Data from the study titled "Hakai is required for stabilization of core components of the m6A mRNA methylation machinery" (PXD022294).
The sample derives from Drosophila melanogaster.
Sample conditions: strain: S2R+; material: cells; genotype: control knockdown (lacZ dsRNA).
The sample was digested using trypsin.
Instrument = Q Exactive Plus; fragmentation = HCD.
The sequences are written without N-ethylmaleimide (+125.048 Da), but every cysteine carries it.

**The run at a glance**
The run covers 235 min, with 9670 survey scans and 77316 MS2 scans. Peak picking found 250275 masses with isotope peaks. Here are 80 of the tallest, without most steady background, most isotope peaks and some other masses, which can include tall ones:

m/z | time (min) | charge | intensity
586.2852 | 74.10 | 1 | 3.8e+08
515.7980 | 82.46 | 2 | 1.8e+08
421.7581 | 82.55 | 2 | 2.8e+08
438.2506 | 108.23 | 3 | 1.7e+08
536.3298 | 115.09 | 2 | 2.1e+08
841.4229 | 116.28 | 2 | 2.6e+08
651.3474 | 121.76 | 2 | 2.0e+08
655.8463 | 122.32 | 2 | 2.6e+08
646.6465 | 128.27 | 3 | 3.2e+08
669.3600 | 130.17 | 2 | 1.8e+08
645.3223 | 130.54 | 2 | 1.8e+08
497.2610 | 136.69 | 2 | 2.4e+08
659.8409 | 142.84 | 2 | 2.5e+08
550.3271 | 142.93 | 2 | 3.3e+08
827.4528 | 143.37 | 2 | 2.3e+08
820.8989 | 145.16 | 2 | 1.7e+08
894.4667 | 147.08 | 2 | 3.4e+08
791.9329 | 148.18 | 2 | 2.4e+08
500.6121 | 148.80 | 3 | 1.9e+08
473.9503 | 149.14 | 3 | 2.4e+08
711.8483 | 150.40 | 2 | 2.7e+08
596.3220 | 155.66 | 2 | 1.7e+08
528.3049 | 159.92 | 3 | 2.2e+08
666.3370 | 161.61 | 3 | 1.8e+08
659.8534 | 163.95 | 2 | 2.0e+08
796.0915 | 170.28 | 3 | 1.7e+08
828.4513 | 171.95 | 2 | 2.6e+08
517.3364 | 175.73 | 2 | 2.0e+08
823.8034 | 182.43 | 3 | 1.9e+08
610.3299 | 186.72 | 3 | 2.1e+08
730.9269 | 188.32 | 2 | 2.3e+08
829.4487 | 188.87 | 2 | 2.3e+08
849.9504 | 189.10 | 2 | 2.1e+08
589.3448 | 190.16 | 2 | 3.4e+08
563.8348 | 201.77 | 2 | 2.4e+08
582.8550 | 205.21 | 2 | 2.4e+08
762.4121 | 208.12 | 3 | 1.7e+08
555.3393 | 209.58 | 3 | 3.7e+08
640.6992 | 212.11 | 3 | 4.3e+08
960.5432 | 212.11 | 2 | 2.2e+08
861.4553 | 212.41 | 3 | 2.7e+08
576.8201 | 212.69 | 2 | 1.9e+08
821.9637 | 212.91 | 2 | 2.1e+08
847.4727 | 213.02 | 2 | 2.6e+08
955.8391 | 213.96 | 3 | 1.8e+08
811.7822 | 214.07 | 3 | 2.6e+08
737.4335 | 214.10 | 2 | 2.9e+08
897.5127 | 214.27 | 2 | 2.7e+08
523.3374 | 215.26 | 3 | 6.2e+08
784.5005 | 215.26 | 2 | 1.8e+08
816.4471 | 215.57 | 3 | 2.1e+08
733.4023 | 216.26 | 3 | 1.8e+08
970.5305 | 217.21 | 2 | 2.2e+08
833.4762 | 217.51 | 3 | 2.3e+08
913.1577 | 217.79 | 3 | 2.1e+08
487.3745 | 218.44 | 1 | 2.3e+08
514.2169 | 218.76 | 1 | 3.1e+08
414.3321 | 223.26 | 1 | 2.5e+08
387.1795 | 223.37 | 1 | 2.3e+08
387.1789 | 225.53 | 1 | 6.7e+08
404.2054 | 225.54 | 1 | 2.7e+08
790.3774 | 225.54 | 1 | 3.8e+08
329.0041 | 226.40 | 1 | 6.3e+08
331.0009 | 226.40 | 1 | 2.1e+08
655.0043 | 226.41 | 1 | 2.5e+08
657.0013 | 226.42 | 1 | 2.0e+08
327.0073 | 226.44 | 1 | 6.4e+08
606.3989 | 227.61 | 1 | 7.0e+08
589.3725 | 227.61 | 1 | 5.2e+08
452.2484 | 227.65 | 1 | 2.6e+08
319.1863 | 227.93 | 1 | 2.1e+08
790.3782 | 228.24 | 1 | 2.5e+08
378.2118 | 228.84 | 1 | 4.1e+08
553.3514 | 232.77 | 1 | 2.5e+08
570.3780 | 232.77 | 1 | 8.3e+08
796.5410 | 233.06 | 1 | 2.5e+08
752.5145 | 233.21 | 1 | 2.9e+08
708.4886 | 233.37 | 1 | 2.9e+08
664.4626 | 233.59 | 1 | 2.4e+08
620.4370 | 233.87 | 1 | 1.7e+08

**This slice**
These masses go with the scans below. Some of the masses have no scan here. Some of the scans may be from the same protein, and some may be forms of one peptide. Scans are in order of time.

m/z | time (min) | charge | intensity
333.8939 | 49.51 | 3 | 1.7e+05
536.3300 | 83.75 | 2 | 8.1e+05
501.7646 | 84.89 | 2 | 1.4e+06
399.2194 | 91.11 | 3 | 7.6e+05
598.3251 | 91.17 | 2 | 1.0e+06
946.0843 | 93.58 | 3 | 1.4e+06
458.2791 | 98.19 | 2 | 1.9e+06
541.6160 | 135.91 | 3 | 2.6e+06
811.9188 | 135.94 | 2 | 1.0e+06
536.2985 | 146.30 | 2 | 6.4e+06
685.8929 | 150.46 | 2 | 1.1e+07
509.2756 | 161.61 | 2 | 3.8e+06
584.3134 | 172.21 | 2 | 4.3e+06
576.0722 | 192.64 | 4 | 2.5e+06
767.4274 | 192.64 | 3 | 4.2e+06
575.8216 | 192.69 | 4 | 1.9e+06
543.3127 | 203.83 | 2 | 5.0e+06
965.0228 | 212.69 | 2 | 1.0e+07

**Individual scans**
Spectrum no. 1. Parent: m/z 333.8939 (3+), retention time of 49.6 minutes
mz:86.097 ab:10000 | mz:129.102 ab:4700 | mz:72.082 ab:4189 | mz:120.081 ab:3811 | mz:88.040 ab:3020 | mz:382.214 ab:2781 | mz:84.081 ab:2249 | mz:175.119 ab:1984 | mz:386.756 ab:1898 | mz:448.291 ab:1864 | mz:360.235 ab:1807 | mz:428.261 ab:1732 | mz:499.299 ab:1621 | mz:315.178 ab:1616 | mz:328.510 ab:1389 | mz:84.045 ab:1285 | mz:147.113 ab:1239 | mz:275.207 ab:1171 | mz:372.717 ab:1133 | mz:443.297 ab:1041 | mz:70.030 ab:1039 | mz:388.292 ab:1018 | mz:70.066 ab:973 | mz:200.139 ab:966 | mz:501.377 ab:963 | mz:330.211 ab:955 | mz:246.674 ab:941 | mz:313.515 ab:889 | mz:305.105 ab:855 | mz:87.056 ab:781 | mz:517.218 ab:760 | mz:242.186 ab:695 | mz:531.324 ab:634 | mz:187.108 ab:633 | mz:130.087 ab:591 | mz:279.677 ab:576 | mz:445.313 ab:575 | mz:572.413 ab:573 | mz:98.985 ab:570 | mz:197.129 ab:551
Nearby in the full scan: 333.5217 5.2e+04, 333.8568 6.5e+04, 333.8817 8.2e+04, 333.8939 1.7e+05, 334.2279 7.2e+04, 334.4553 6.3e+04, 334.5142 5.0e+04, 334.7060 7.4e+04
Fragment annotation: 147.113: y1 +K, 275.207: y2 +K, 388.292: y3 +I, 501.377: y4 +L, 572.413: y5 +A, 315.178: b3 +RAS, 428.261: b4 +L, 499.299: b5 +A, 129.102: y1-H2O, 130.087: y1-NH3, 84.081: Imm-K-NH3, 86.097: Imm-L/I
Suggested sequence: RASLALIKK, very high

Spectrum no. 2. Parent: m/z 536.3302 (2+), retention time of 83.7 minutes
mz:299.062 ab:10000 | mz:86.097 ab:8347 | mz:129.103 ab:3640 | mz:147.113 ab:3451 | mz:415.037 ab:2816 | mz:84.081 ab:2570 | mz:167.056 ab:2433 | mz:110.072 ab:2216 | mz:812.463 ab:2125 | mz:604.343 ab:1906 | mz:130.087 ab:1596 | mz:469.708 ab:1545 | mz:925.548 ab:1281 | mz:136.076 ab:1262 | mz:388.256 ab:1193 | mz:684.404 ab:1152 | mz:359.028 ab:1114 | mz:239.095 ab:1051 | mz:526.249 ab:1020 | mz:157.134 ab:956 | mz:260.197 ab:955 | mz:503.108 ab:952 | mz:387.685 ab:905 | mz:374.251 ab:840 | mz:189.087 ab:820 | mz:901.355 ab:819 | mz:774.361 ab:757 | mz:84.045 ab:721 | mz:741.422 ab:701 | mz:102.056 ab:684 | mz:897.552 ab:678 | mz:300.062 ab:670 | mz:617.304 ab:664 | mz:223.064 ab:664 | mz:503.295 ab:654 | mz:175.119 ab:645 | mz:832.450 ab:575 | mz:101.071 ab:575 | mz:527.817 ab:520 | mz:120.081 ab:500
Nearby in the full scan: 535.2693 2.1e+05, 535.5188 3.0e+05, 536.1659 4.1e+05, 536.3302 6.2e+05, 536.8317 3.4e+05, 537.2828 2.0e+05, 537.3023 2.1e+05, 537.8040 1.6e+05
Fragment annotation: 147.113: y1 +K, 260.197: y2 +I, 388.256: y4 +GA, 684.404: b6, 741.422: b7 +G, 812.463: b8 +A, 925.548: b9 +I, 129.103: y1-H2O, 130.087: y1-NH3, 897.552: a9, 527.817: prec-NH3^2+, 84.081: Imm-K-NH3, 86.097: Imm-L/I
Suggested sequence: RIVSIDGAIK, high

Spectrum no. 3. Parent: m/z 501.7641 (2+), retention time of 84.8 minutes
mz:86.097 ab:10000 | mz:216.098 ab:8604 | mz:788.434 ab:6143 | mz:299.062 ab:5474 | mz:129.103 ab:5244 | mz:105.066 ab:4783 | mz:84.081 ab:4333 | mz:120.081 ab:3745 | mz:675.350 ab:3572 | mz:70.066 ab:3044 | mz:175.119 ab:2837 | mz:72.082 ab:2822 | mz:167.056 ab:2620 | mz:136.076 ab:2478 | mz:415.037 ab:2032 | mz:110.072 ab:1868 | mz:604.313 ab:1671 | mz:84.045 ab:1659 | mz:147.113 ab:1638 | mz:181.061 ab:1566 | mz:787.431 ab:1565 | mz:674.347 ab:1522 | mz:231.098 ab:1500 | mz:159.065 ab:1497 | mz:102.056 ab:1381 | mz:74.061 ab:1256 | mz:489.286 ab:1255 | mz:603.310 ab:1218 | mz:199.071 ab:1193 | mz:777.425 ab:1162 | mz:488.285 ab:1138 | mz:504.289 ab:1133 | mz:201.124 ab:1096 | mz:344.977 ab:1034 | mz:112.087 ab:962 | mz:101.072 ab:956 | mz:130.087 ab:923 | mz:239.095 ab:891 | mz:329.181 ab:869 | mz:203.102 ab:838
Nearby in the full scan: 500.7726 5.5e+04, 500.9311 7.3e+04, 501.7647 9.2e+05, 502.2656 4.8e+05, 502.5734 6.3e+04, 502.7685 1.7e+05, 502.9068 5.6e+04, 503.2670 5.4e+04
Fragment annotation: 175.119: y1 +R, 488.285: y4 +ALE, 603.310: y5 +D, 674.347: y6 +A, 787.431: y7 +L, 216.098: b2 +SQ, 329.181: b3 +L, 199.071: b2-NH3, 84.045: Imm-E-H2O, 86.097: Imm-L/I, 101.072: Imm-Q, 102.056: Imm-E, 112.087: Imm-R-NH3
Suggested sequence: SQLADALER, very high

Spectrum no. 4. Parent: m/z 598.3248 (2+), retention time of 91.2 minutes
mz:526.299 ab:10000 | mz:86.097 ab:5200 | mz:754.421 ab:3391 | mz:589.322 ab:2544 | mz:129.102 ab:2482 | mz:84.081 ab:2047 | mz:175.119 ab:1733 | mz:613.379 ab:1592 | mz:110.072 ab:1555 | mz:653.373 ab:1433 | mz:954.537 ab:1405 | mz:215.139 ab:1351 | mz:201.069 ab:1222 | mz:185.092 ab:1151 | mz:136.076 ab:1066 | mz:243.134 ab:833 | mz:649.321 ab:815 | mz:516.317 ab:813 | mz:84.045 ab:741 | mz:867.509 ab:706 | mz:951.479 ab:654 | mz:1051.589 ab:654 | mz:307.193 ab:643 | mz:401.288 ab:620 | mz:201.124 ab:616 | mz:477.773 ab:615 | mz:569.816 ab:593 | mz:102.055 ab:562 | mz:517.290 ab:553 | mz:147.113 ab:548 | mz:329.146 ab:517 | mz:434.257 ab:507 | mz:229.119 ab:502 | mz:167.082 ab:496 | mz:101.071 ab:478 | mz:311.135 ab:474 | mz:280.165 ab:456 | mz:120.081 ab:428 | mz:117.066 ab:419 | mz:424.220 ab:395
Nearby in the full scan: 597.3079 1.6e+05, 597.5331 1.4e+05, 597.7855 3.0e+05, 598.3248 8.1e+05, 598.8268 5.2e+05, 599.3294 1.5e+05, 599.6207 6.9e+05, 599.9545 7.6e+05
Fragment annotation: 175.119: y1 +R, 401.288: y3 +IL, 516.317: y4 +D, 653.373: y5 +H, 754.421: y6 +T, 867.509: y7 +I, 434.257: y7^2+, 954.537: y8 +S, 477.773: y8^2+, 1051.589: y9 +P, 526.299: y9^2+, 569.816: y10^2+ +S, 329.146: b4, 517.290: y9-H2O^2+, 311.135: b4-H2O, 424.220: b5-H2O, 117.066: a2, 589.322: prec-H2O^2+, 167.082: int. SP-H2O, 185.092: int. SP, 201.124: int. SI, 215.139: int. IT, 229.119: int. DI, 86.097: Imm-L/I, 110.072: Imm-H
Suggested sequence: GSPSITHDILR, very high

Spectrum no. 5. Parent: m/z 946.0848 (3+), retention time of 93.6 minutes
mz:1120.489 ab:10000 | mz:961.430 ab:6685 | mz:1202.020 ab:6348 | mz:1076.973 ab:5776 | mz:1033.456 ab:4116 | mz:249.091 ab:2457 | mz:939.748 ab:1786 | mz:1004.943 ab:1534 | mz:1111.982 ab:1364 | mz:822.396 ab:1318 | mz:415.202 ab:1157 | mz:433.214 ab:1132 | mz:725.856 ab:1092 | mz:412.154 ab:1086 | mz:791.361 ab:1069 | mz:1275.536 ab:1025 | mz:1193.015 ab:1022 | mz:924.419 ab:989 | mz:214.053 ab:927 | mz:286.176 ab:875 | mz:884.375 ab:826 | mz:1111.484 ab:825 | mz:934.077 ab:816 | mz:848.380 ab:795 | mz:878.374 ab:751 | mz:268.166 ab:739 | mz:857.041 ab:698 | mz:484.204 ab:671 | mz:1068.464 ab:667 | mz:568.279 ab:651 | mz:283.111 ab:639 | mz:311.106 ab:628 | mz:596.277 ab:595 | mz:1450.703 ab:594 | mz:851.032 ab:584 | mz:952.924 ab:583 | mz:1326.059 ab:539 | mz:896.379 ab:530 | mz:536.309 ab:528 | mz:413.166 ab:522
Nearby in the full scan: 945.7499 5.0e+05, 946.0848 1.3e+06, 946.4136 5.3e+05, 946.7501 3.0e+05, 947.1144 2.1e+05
Fragment annotation: 536.309: y4, 791.361: y14^2+, 848.380: y15^2+ +N, 961.430: y17^2+ +PE, 1004.943: y18^2+ +S, 1033.456: y19^2+ +G, 1076.973: y20^2+ +S, 1120.489: y21^2+ +S, 1202.020: y22^2+ +Y, 1275.536: y23^2+ +M[+15.9949], 1326.059: y24^2+ +T, 884.375: y24^3+, 286.176: b3 +LAT, 433.214: b4 +M[+15.9949], 596.277: b5 +Y, 952.924: y17-NH3^2+, 1068.464: y20-NH3^2+, 1111.484: y21-H2O^2+, 1111.982: y21-NH3^2+, 1193.015: y22-H2O^2+, 268.166: b3-H2O, 415.202: b4-H2O, 896.379: b9-H2O, 568.279: a5, 924.419: prec-CH4SO^3+, 939.748: prec-H2O^3+, 249.091: int. TM[+15.9949], 283.111: int. M[+15.9949]Y-CO, 311.106: int. M[+15.9949]Y, 412.154: int. TM[+15.9949]Y
Suggested sequence: LATM[+15.9949]YSSGSPENGNDSSENRGEFLEK picked at isotope +1, high

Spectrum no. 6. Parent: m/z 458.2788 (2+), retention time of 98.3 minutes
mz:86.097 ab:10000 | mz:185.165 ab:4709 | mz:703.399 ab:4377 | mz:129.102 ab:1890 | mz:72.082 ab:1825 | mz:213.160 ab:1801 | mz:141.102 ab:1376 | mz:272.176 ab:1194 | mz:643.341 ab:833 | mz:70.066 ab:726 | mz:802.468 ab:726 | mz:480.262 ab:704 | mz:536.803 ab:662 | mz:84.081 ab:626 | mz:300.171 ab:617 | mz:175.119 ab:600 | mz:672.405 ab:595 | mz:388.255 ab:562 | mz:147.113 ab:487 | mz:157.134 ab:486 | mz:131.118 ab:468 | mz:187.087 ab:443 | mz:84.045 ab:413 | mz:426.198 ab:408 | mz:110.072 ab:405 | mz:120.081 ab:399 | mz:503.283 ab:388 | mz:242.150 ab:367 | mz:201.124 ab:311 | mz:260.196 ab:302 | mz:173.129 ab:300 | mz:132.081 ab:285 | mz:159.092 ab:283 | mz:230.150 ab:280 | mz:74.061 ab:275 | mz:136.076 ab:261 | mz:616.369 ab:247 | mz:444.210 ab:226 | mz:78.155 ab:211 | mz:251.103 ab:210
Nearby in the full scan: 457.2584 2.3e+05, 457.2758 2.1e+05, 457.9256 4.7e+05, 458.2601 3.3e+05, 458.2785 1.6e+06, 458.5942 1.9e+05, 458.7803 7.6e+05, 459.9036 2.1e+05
Relative to scan 2, the neutral mass is about 156.10 Da lighter. Recurring here: scan 2's y1, y2 and y4.
Fragment annotation: 147.113: y1 +K, 260.196: y2 +I, 388.255: y4 +GA, 503.283: y5 +D, 616.369: y6 +I, 703.399: y7 +S, 802.468: y8 +V, 213.160: b2 +IV, 129.102: y1-H2O, 300.171: y6-NH3^2+, 185.165: a2, 173.129: int. SI-CO, 201.124: int. SI, 242.150: int. GAI, 72.082: Imm-V, 84.081: Imm-K-NH3, 86.097: Imm-L/I
Suggested sequence: IVSIDGAIK, high

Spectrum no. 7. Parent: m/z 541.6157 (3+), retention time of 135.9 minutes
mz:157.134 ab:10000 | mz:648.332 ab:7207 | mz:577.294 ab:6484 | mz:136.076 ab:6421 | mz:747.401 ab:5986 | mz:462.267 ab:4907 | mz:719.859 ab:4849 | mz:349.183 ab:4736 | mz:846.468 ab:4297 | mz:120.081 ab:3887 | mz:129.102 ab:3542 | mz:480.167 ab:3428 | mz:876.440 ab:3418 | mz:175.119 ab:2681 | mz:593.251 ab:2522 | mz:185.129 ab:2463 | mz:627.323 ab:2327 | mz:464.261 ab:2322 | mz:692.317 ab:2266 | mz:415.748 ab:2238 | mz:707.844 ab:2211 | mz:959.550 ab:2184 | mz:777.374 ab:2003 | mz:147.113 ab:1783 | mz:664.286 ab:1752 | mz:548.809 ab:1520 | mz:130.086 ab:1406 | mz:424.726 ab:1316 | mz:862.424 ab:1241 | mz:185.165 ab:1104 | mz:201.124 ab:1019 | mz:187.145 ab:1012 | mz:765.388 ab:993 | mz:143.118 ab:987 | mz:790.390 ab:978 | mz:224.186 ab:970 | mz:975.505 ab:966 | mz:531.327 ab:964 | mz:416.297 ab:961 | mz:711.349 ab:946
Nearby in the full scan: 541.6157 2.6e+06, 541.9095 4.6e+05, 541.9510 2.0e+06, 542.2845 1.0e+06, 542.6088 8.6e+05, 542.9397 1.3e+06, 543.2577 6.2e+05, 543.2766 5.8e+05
Fragment annotation: 175.119: y1 +R, 349.183: y3 +SS, 462.267: y4 +L, 577.294: y5 +D, 648.332: y6 +A, 747.401: y7 +V, 846.468: y8 +V, 959.550: y9 +L, 548.809: y10^2+ +H, 719.859: y12^2+ +CN, 185.129: b2 +AI, 664.286: b5 +CNH, 777.374: b6 +L, 876.440: b7 +V, 975.505: b8 +V, 711.349: y12-NH3^2+, 157.134: a2, 201.124: int. LS, 464.261: int. NHLV, 480.167: int. CNH, 593.251: int. ICNH
Suggested sequence: AICNHLVVADLSSR, very high

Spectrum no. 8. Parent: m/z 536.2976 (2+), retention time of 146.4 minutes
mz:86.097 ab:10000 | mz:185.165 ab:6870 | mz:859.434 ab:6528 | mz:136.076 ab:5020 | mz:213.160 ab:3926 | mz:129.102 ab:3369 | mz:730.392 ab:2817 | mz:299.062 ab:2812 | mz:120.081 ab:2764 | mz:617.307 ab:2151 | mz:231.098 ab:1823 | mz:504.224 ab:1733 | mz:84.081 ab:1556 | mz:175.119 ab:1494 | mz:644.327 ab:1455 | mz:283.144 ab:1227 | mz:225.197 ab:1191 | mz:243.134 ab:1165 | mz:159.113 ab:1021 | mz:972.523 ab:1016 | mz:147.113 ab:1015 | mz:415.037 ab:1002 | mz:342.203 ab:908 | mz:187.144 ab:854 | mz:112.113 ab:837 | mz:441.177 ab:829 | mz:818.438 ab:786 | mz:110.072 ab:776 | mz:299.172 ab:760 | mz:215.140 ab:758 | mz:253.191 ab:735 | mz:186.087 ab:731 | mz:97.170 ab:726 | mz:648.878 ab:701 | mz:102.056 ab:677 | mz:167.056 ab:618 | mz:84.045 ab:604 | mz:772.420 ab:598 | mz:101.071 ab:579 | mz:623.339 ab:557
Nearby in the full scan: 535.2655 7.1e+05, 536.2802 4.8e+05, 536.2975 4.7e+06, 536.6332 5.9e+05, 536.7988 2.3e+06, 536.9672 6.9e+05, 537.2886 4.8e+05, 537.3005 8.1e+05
Fragment annotation: 175.119: y1 +R, 504.224: y3 +CT, 617.307: y4 +I, 730.392: y5 +L, 859.434: y6 +E, 972.523: y7 +L, 213.160: b2 +VL, 342.203: b3 +E, 185.165: a2, 215.140: int. LE-CO, 243.134: int. LE, 84.045: Imm-E-H2O, 86.097: Imm-L/I, 102.056: Imm-E
Suggested sequence: VLELICTR, very high

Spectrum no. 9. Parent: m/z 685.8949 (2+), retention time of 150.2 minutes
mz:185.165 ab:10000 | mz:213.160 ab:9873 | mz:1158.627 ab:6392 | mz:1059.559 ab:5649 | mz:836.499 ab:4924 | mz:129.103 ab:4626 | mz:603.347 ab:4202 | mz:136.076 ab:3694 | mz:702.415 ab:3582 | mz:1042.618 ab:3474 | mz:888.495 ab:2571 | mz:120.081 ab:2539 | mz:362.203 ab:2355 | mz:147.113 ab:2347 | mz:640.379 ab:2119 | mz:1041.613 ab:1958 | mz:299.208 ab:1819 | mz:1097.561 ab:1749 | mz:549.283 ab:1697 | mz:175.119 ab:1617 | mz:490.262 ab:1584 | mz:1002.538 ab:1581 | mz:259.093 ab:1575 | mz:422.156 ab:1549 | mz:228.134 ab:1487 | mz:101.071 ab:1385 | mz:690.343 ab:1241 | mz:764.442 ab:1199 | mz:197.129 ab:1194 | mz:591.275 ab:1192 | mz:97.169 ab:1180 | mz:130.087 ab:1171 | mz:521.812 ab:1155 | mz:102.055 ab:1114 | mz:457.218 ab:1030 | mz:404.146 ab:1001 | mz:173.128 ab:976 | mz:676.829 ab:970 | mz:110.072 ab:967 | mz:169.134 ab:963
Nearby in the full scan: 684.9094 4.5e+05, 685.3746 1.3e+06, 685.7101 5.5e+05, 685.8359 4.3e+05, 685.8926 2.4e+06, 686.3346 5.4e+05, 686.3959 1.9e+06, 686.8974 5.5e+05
Fragment annotation: 147.113: y1 +K, 362.203: y3 +SQ, 490.262: y4 +Q, 603.347: y5 +L, 702.415: y6 +V, 888.495: y7 +W, 1002.538: y8 +N, 1059.559: y9 +G, 1158.627: y10 +V, 213.160: b2 +LV, 129.103: y1-H2O, 130.087: y1-NH3, 185.165: a2, 457.218: int. VGNW, 101.071: Imm-Q
Suggested sequence: LVVGNWVLQSQK, very high

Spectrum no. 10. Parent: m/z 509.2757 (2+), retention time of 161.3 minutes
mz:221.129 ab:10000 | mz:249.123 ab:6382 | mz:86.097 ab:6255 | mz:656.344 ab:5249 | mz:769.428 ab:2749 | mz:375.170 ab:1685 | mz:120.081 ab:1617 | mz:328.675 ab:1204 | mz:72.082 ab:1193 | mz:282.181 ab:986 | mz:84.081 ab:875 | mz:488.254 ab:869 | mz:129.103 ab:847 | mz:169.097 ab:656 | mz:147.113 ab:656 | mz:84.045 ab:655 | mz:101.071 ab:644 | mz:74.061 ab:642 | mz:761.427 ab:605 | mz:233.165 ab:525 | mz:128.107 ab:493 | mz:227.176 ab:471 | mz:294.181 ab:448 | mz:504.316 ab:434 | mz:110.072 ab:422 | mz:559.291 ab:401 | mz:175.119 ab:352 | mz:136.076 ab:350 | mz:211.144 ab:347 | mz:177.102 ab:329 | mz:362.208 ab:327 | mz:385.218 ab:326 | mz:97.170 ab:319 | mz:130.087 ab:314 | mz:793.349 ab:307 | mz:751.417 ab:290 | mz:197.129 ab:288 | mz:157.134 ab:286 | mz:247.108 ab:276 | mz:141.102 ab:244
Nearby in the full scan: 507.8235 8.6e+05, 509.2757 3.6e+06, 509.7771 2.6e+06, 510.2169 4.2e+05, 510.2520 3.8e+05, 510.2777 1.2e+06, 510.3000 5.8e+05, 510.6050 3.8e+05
Fragment annotation: 147.113: y1 +K, 375.170: y2 +C, 488.254: y3 +L, 559.291: y4 +A, 656.344: y5 +P, 328.675: y5^2+, 769.428: y6 +L, 385.218: y6^2+, 249.123: b2 +TF, 362.208: b3 +L, 129.103: y1-H2O, 130.087: y1-NH3, 74.061: a1, 221.129: a2, 141.102: int. PA-CO, 169.097: int. PA, 211.144: int. LP, 282.181: int. LPA, 84.081: Imm-K-NH3, 86.097: Imm-L/I, 120.081: Imm-F
Suggested sequence: TFLPALCK, very high

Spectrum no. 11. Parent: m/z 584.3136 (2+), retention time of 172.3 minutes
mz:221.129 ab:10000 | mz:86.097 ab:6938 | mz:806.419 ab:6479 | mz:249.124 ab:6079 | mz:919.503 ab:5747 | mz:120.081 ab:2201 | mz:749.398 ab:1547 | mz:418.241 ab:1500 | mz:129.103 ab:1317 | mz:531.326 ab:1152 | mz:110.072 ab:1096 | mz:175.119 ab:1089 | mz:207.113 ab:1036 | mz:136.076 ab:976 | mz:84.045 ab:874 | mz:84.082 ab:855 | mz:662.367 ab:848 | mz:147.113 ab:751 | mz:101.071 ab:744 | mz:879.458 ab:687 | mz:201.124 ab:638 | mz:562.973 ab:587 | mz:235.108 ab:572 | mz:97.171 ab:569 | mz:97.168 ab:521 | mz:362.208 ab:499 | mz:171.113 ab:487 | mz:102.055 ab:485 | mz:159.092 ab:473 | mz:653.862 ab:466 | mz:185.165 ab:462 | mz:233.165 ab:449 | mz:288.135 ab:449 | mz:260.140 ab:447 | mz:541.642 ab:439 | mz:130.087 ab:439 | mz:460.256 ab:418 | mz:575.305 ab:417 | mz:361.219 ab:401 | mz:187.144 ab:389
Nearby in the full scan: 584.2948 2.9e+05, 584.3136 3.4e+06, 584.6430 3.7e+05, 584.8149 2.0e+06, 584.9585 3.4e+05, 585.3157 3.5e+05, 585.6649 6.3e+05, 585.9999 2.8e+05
Fragment annotation: 175.119: y1 +R, 361.219: y3 +SV, 418.241: y4 +G, 531.326: y5 +L, 662.367: y6 +M, 749.398: y7 +S, 806.419: y8 +G, 919.503: y9 +L, 460.256: y9^2+, 249.124: b2 +TF, 362.208: b3 +L, 221.129: a2, 575.305: prec-H2O^2+, 171.113: int. LG, 86.097: Imm-L/I, 120.081: Imm-F
Suggested sequence: TFLGSMLGSVR, very high

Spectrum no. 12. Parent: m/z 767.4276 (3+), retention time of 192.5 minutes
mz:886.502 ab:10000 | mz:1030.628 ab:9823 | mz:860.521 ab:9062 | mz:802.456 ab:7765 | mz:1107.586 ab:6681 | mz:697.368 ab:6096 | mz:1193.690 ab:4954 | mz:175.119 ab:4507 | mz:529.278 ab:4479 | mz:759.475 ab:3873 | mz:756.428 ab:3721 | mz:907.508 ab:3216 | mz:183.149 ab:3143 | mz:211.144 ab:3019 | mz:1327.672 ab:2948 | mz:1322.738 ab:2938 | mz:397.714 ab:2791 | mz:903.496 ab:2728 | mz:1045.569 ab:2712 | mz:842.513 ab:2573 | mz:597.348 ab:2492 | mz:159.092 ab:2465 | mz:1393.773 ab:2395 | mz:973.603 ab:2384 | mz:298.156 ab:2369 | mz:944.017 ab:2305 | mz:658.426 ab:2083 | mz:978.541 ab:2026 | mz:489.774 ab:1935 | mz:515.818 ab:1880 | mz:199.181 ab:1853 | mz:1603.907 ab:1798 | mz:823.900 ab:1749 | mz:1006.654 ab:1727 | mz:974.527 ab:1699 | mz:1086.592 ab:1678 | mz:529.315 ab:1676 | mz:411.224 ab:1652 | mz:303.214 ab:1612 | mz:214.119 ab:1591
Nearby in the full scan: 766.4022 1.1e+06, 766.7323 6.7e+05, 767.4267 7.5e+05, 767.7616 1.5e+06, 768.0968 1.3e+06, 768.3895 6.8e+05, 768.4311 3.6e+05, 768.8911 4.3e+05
Fragment annotation: 175.119: y1 +R, 303.214: y2 +K, 658.426: y5 +ELL, 759.475: y6 +T, 860.521: y7 +T, 973.603: y8 +L, 1030.628: y9 +G, 515.818: y9^2+, 1193.690: y10 +Y, 597.348: y10^2+, 1322.738: y11 +E, 1393.773: y12 +A, 1603.907: y14 +PL, 802.456: y14^2+, 886.502: y16^2+ +PA, 944.017: y17^2+ +D, 1086.592: y19^2+ +WV, 529.278: b4, 697.368: b6 +PA, 397.714: b7^2+ +P, 907.508: b8 +L, 978.541: b9 +A, 489.774: b9^2+, 1107.586: b10 +E, 1327.672: b12 +YG, 842.513: y7-H2O, 298.156: b2-NH3, 183.149: int. PL-CO, 211.144: int. PL, 411.224: int. PLAE, 159.092: Imm-W
Suggested sequence: KWVDPAPLAEYGLTTELLKR, very high

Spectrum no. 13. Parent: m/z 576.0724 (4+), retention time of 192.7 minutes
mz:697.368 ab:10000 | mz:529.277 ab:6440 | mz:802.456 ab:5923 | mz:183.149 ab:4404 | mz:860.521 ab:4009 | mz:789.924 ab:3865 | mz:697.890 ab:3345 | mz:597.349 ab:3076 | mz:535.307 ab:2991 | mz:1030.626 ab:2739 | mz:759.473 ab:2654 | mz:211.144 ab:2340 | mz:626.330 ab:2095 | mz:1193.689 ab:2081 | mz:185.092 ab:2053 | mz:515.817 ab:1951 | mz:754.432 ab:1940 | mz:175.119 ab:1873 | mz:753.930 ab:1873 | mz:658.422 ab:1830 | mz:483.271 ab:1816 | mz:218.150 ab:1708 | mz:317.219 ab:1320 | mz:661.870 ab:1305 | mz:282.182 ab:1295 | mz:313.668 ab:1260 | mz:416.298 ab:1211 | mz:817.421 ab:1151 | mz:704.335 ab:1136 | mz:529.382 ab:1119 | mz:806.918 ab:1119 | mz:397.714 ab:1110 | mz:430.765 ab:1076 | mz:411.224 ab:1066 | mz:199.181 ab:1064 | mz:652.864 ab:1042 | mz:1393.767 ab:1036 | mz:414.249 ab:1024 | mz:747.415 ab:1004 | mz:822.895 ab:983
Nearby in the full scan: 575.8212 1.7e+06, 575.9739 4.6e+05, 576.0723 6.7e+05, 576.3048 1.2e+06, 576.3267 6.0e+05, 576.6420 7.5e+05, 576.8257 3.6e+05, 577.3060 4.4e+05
Fragment annotation: 175.119: y1 +R, 416.298: y3 +LK, 529.382: y4 +L, 658.422: y5 +E, 759.473: y6 +T, 860.521: y7 +T, 430.765: y7^2+, 1030.626: y9 +GL, 515.817: y9^2+, 1193.689: y10 +Y, 597.349: y10^2+, 661.870: y11^2+ +E, 1393.767: y12 +A, 753.930: y13^2+ +L, 802.456: y14^2+ +P, 535.307: y14^3+, 414.249: b3 +KWV, 529.277: b4 +D, 626.330: b5 +P, 313.668: b5^2+, 697.368: b6 +A, 397.714: b7^2+ +P, 652.864: y11-H2O^2+, 183.149: int. PL-CO, 211.144: int. PL, 282.182: int. APL, 411.224: int. PLAE, 754.432: y13^2+ M+1
Suggested sequence: KWVDPAPLAEYGLTTELLKR picked at isotope +1, very high

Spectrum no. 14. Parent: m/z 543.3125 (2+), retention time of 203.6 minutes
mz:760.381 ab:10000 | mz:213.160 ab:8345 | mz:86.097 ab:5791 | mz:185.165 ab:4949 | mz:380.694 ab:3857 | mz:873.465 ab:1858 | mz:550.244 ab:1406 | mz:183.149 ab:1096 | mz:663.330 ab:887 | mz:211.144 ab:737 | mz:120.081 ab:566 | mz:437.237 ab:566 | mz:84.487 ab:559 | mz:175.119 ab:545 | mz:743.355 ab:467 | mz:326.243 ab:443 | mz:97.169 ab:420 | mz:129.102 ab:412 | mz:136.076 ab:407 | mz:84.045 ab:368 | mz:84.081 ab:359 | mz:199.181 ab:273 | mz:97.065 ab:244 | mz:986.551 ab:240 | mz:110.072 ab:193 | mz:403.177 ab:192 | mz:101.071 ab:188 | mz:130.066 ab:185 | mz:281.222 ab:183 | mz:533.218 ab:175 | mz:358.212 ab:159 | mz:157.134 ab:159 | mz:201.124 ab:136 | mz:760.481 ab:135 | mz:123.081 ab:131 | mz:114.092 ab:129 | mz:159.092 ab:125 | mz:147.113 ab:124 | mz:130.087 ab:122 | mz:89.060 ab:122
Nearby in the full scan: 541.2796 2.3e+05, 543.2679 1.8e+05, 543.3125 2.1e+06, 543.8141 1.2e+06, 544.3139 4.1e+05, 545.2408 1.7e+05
Fragment annotation: 175.119: y1 +R, 403.177: y2 +C, 550.244: y3 +F, 663.330: y4 +I, 760.381: y5 +P, 380.694: y5^2+, 873.465: y6 +L, 437.237: y6^2+, 986.551: y7 +L, 213.160: b2 +VL, 326.243: b3 +L, 533.218: y3-NH3, 743.355: y5-NH3, 185.165: a2, 183.149: int. LP-CO, 211.144: int. LP, 358.212: int. PIF, 86.097: Imm-L/I, 120.081: Imm-F
Suggested sequence: VLLPIFCR, very high

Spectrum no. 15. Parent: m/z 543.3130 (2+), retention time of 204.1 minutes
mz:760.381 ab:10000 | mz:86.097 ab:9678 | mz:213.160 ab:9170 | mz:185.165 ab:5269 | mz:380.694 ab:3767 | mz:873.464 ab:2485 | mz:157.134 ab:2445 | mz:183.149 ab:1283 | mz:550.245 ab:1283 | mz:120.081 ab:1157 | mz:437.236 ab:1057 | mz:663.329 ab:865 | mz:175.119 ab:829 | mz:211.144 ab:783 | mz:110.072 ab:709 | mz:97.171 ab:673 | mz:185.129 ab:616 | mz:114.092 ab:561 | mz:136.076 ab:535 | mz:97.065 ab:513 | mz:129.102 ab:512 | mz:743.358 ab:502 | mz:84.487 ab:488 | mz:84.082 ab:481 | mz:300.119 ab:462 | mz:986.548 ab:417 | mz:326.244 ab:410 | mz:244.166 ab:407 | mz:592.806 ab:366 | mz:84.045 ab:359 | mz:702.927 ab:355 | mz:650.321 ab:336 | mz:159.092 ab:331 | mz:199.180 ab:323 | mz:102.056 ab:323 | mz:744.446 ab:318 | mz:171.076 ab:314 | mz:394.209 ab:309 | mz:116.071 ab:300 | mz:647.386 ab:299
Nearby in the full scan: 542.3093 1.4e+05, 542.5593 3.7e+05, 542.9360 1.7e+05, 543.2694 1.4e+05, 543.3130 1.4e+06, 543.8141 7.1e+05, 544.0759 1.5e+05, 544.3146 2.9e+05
The same precursor as scan 14 and at about the same time. Shared peaks include that scan's y1, y3, y4, y5, y5^2+, y6, y6^2+ and y7.
Fragment annotation: 175.119: y1 +R, 550.245: y3 +FC, 663.329: y4 +I, 760.381: y5 +P, 380.694: y5^2+, 873.464: y6 +L, 437.236: y6^2+, 986.548: y7 +L, 213.160: b2 +VL, 326.244: b3 +L, 743.358: y5-NH3, 185.165: a2, 183.149: int. LP-CO, 211.144: int. LP, 86.097: Imm-L/I, 120.081: Imm-F
Suggested sequence: VLLPIFCR, very high

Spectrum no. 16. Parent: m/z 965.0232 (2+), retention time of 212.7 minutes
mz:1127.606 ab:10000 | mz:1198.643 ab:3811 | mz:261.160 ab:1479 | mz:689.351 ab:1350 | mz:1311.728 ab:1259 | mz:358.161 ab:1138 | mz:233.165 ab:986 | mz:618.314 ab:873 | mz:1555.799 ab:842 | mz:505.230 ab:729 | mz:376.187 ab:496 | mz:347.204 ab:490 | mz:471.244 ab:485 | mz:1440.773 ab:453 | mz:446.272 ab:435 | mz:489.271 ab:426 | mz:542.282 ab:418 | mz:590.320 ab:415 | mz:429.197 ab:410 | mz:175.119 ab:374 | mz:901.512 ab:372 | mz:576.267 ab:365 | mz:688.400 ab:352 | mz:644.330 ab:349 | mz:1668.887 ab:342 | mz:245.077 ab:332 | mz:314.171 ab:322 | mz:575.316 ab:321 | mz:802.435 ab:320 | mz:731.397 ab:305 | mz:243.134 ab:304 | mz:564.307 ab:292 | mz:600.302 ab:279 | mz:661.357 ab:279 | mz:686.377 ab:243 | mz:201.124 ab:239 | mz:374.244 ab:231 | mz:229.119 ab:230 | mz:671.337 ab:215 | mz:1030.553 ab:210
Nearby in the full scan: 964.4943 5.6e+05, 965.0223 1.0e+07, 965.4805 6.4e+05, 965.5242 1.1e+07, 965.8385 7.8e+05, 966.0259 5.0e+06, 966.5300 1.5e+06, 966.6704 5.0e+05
Fragment annotation: 175.119: y1 +R, 347.204: y3 +TA, 446.272: y4 +V, 575.316: y5 +E, 688.400: y6 +L, 901.512: y8 +NV, 1030.553: y9 +E, 1127.606: y10 +P, 564.307: y10^2+, 1198.643: y11 +A, 1311.728: y12 +L, 1440.773: y13 +E, 1555.799: y14 +D, 1668.887: y15 +L, 261.160: b2 +IF, 374.244: b3 +L, 489.271: b4 +D, 618.314: b5 +E, 731.397: b6 +L, 802.435: b7 +A, 600.302: b5-H2O, 233.165: a2, 590.320: a5, 201.124: int. VT, 229.119: int. LD, 243.134: int. EL, 245.077: int. DE, 314.171: int. ELA, 358.161: int. LDE, 376.187: int. FLD, 429.197: int. DELA, 471.244: int. LDEL, 505.230: int. FLDE
Suggested sequence: IFLDELAPENVLEVTAR, very high

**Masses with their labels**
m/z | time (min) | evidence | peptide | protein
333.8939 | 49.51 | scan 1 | RASLALIKK | Ufd4
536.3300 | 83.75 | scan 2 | RIVSIDGAIK | Ufd4
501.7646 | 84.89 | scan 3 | SQLADALER | Ufd4
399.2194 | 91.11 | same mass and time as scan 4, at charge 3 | GSPSITHDILR | Ufd4
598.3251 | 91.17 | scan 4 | GSPSITHDILR | Ufd4
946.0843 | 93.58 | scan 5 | LATM[+15.9949]YSSGSPENGNDSSENRGEFLEK picked at isotope +1 | Ufd4
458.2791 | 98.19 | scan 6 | IVSIDGAIK | Ufd4
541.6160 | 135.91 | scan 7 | AICNHLVVADLSSR | Ufd4
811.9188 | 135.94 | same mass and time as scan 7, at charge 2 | AICNHLVVADLSSR | Ufd4
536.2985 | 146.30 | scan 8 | VLELICTR | Ufd4
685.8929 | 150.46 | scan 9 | LVVGNWVLQSQK | Ufd4
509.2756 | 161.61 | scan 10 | TFLPALCK | Ufd4
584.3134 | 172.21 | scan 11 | TFLGSMLGSVR | Ufd4
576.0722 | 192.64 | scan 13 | KWVDPAPLAEYGLTTELLKR picked at isotope +1 | Ufd4
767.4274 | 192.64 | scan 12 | KWVDPAPLAEYGLTTELLKR | Ufd4
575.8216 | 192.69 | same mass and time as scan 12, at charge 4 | KWVDPAPLAEYGLTTELLKR | Ufd4
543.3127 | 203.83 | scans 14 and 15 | VLLPIFCR | Ufd4
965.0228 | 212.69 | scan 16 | IFLDELAPENVLEVTAR | Ufd4

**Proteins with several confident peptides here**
- Scans 1, 2, 3, 4, 5, 6, 7, 8, 9, 10, 11, 12, 13, 14, 15 and 16: 14 peptides of E3 ubiquitin-protein ligase Ufd4 (Ufd4, Q9VL06). These scans cover residues 52-76, 91-114, 126-133, 220-239, 314-333, 548-575, 754-779 and 805-816 of its 2727 residues.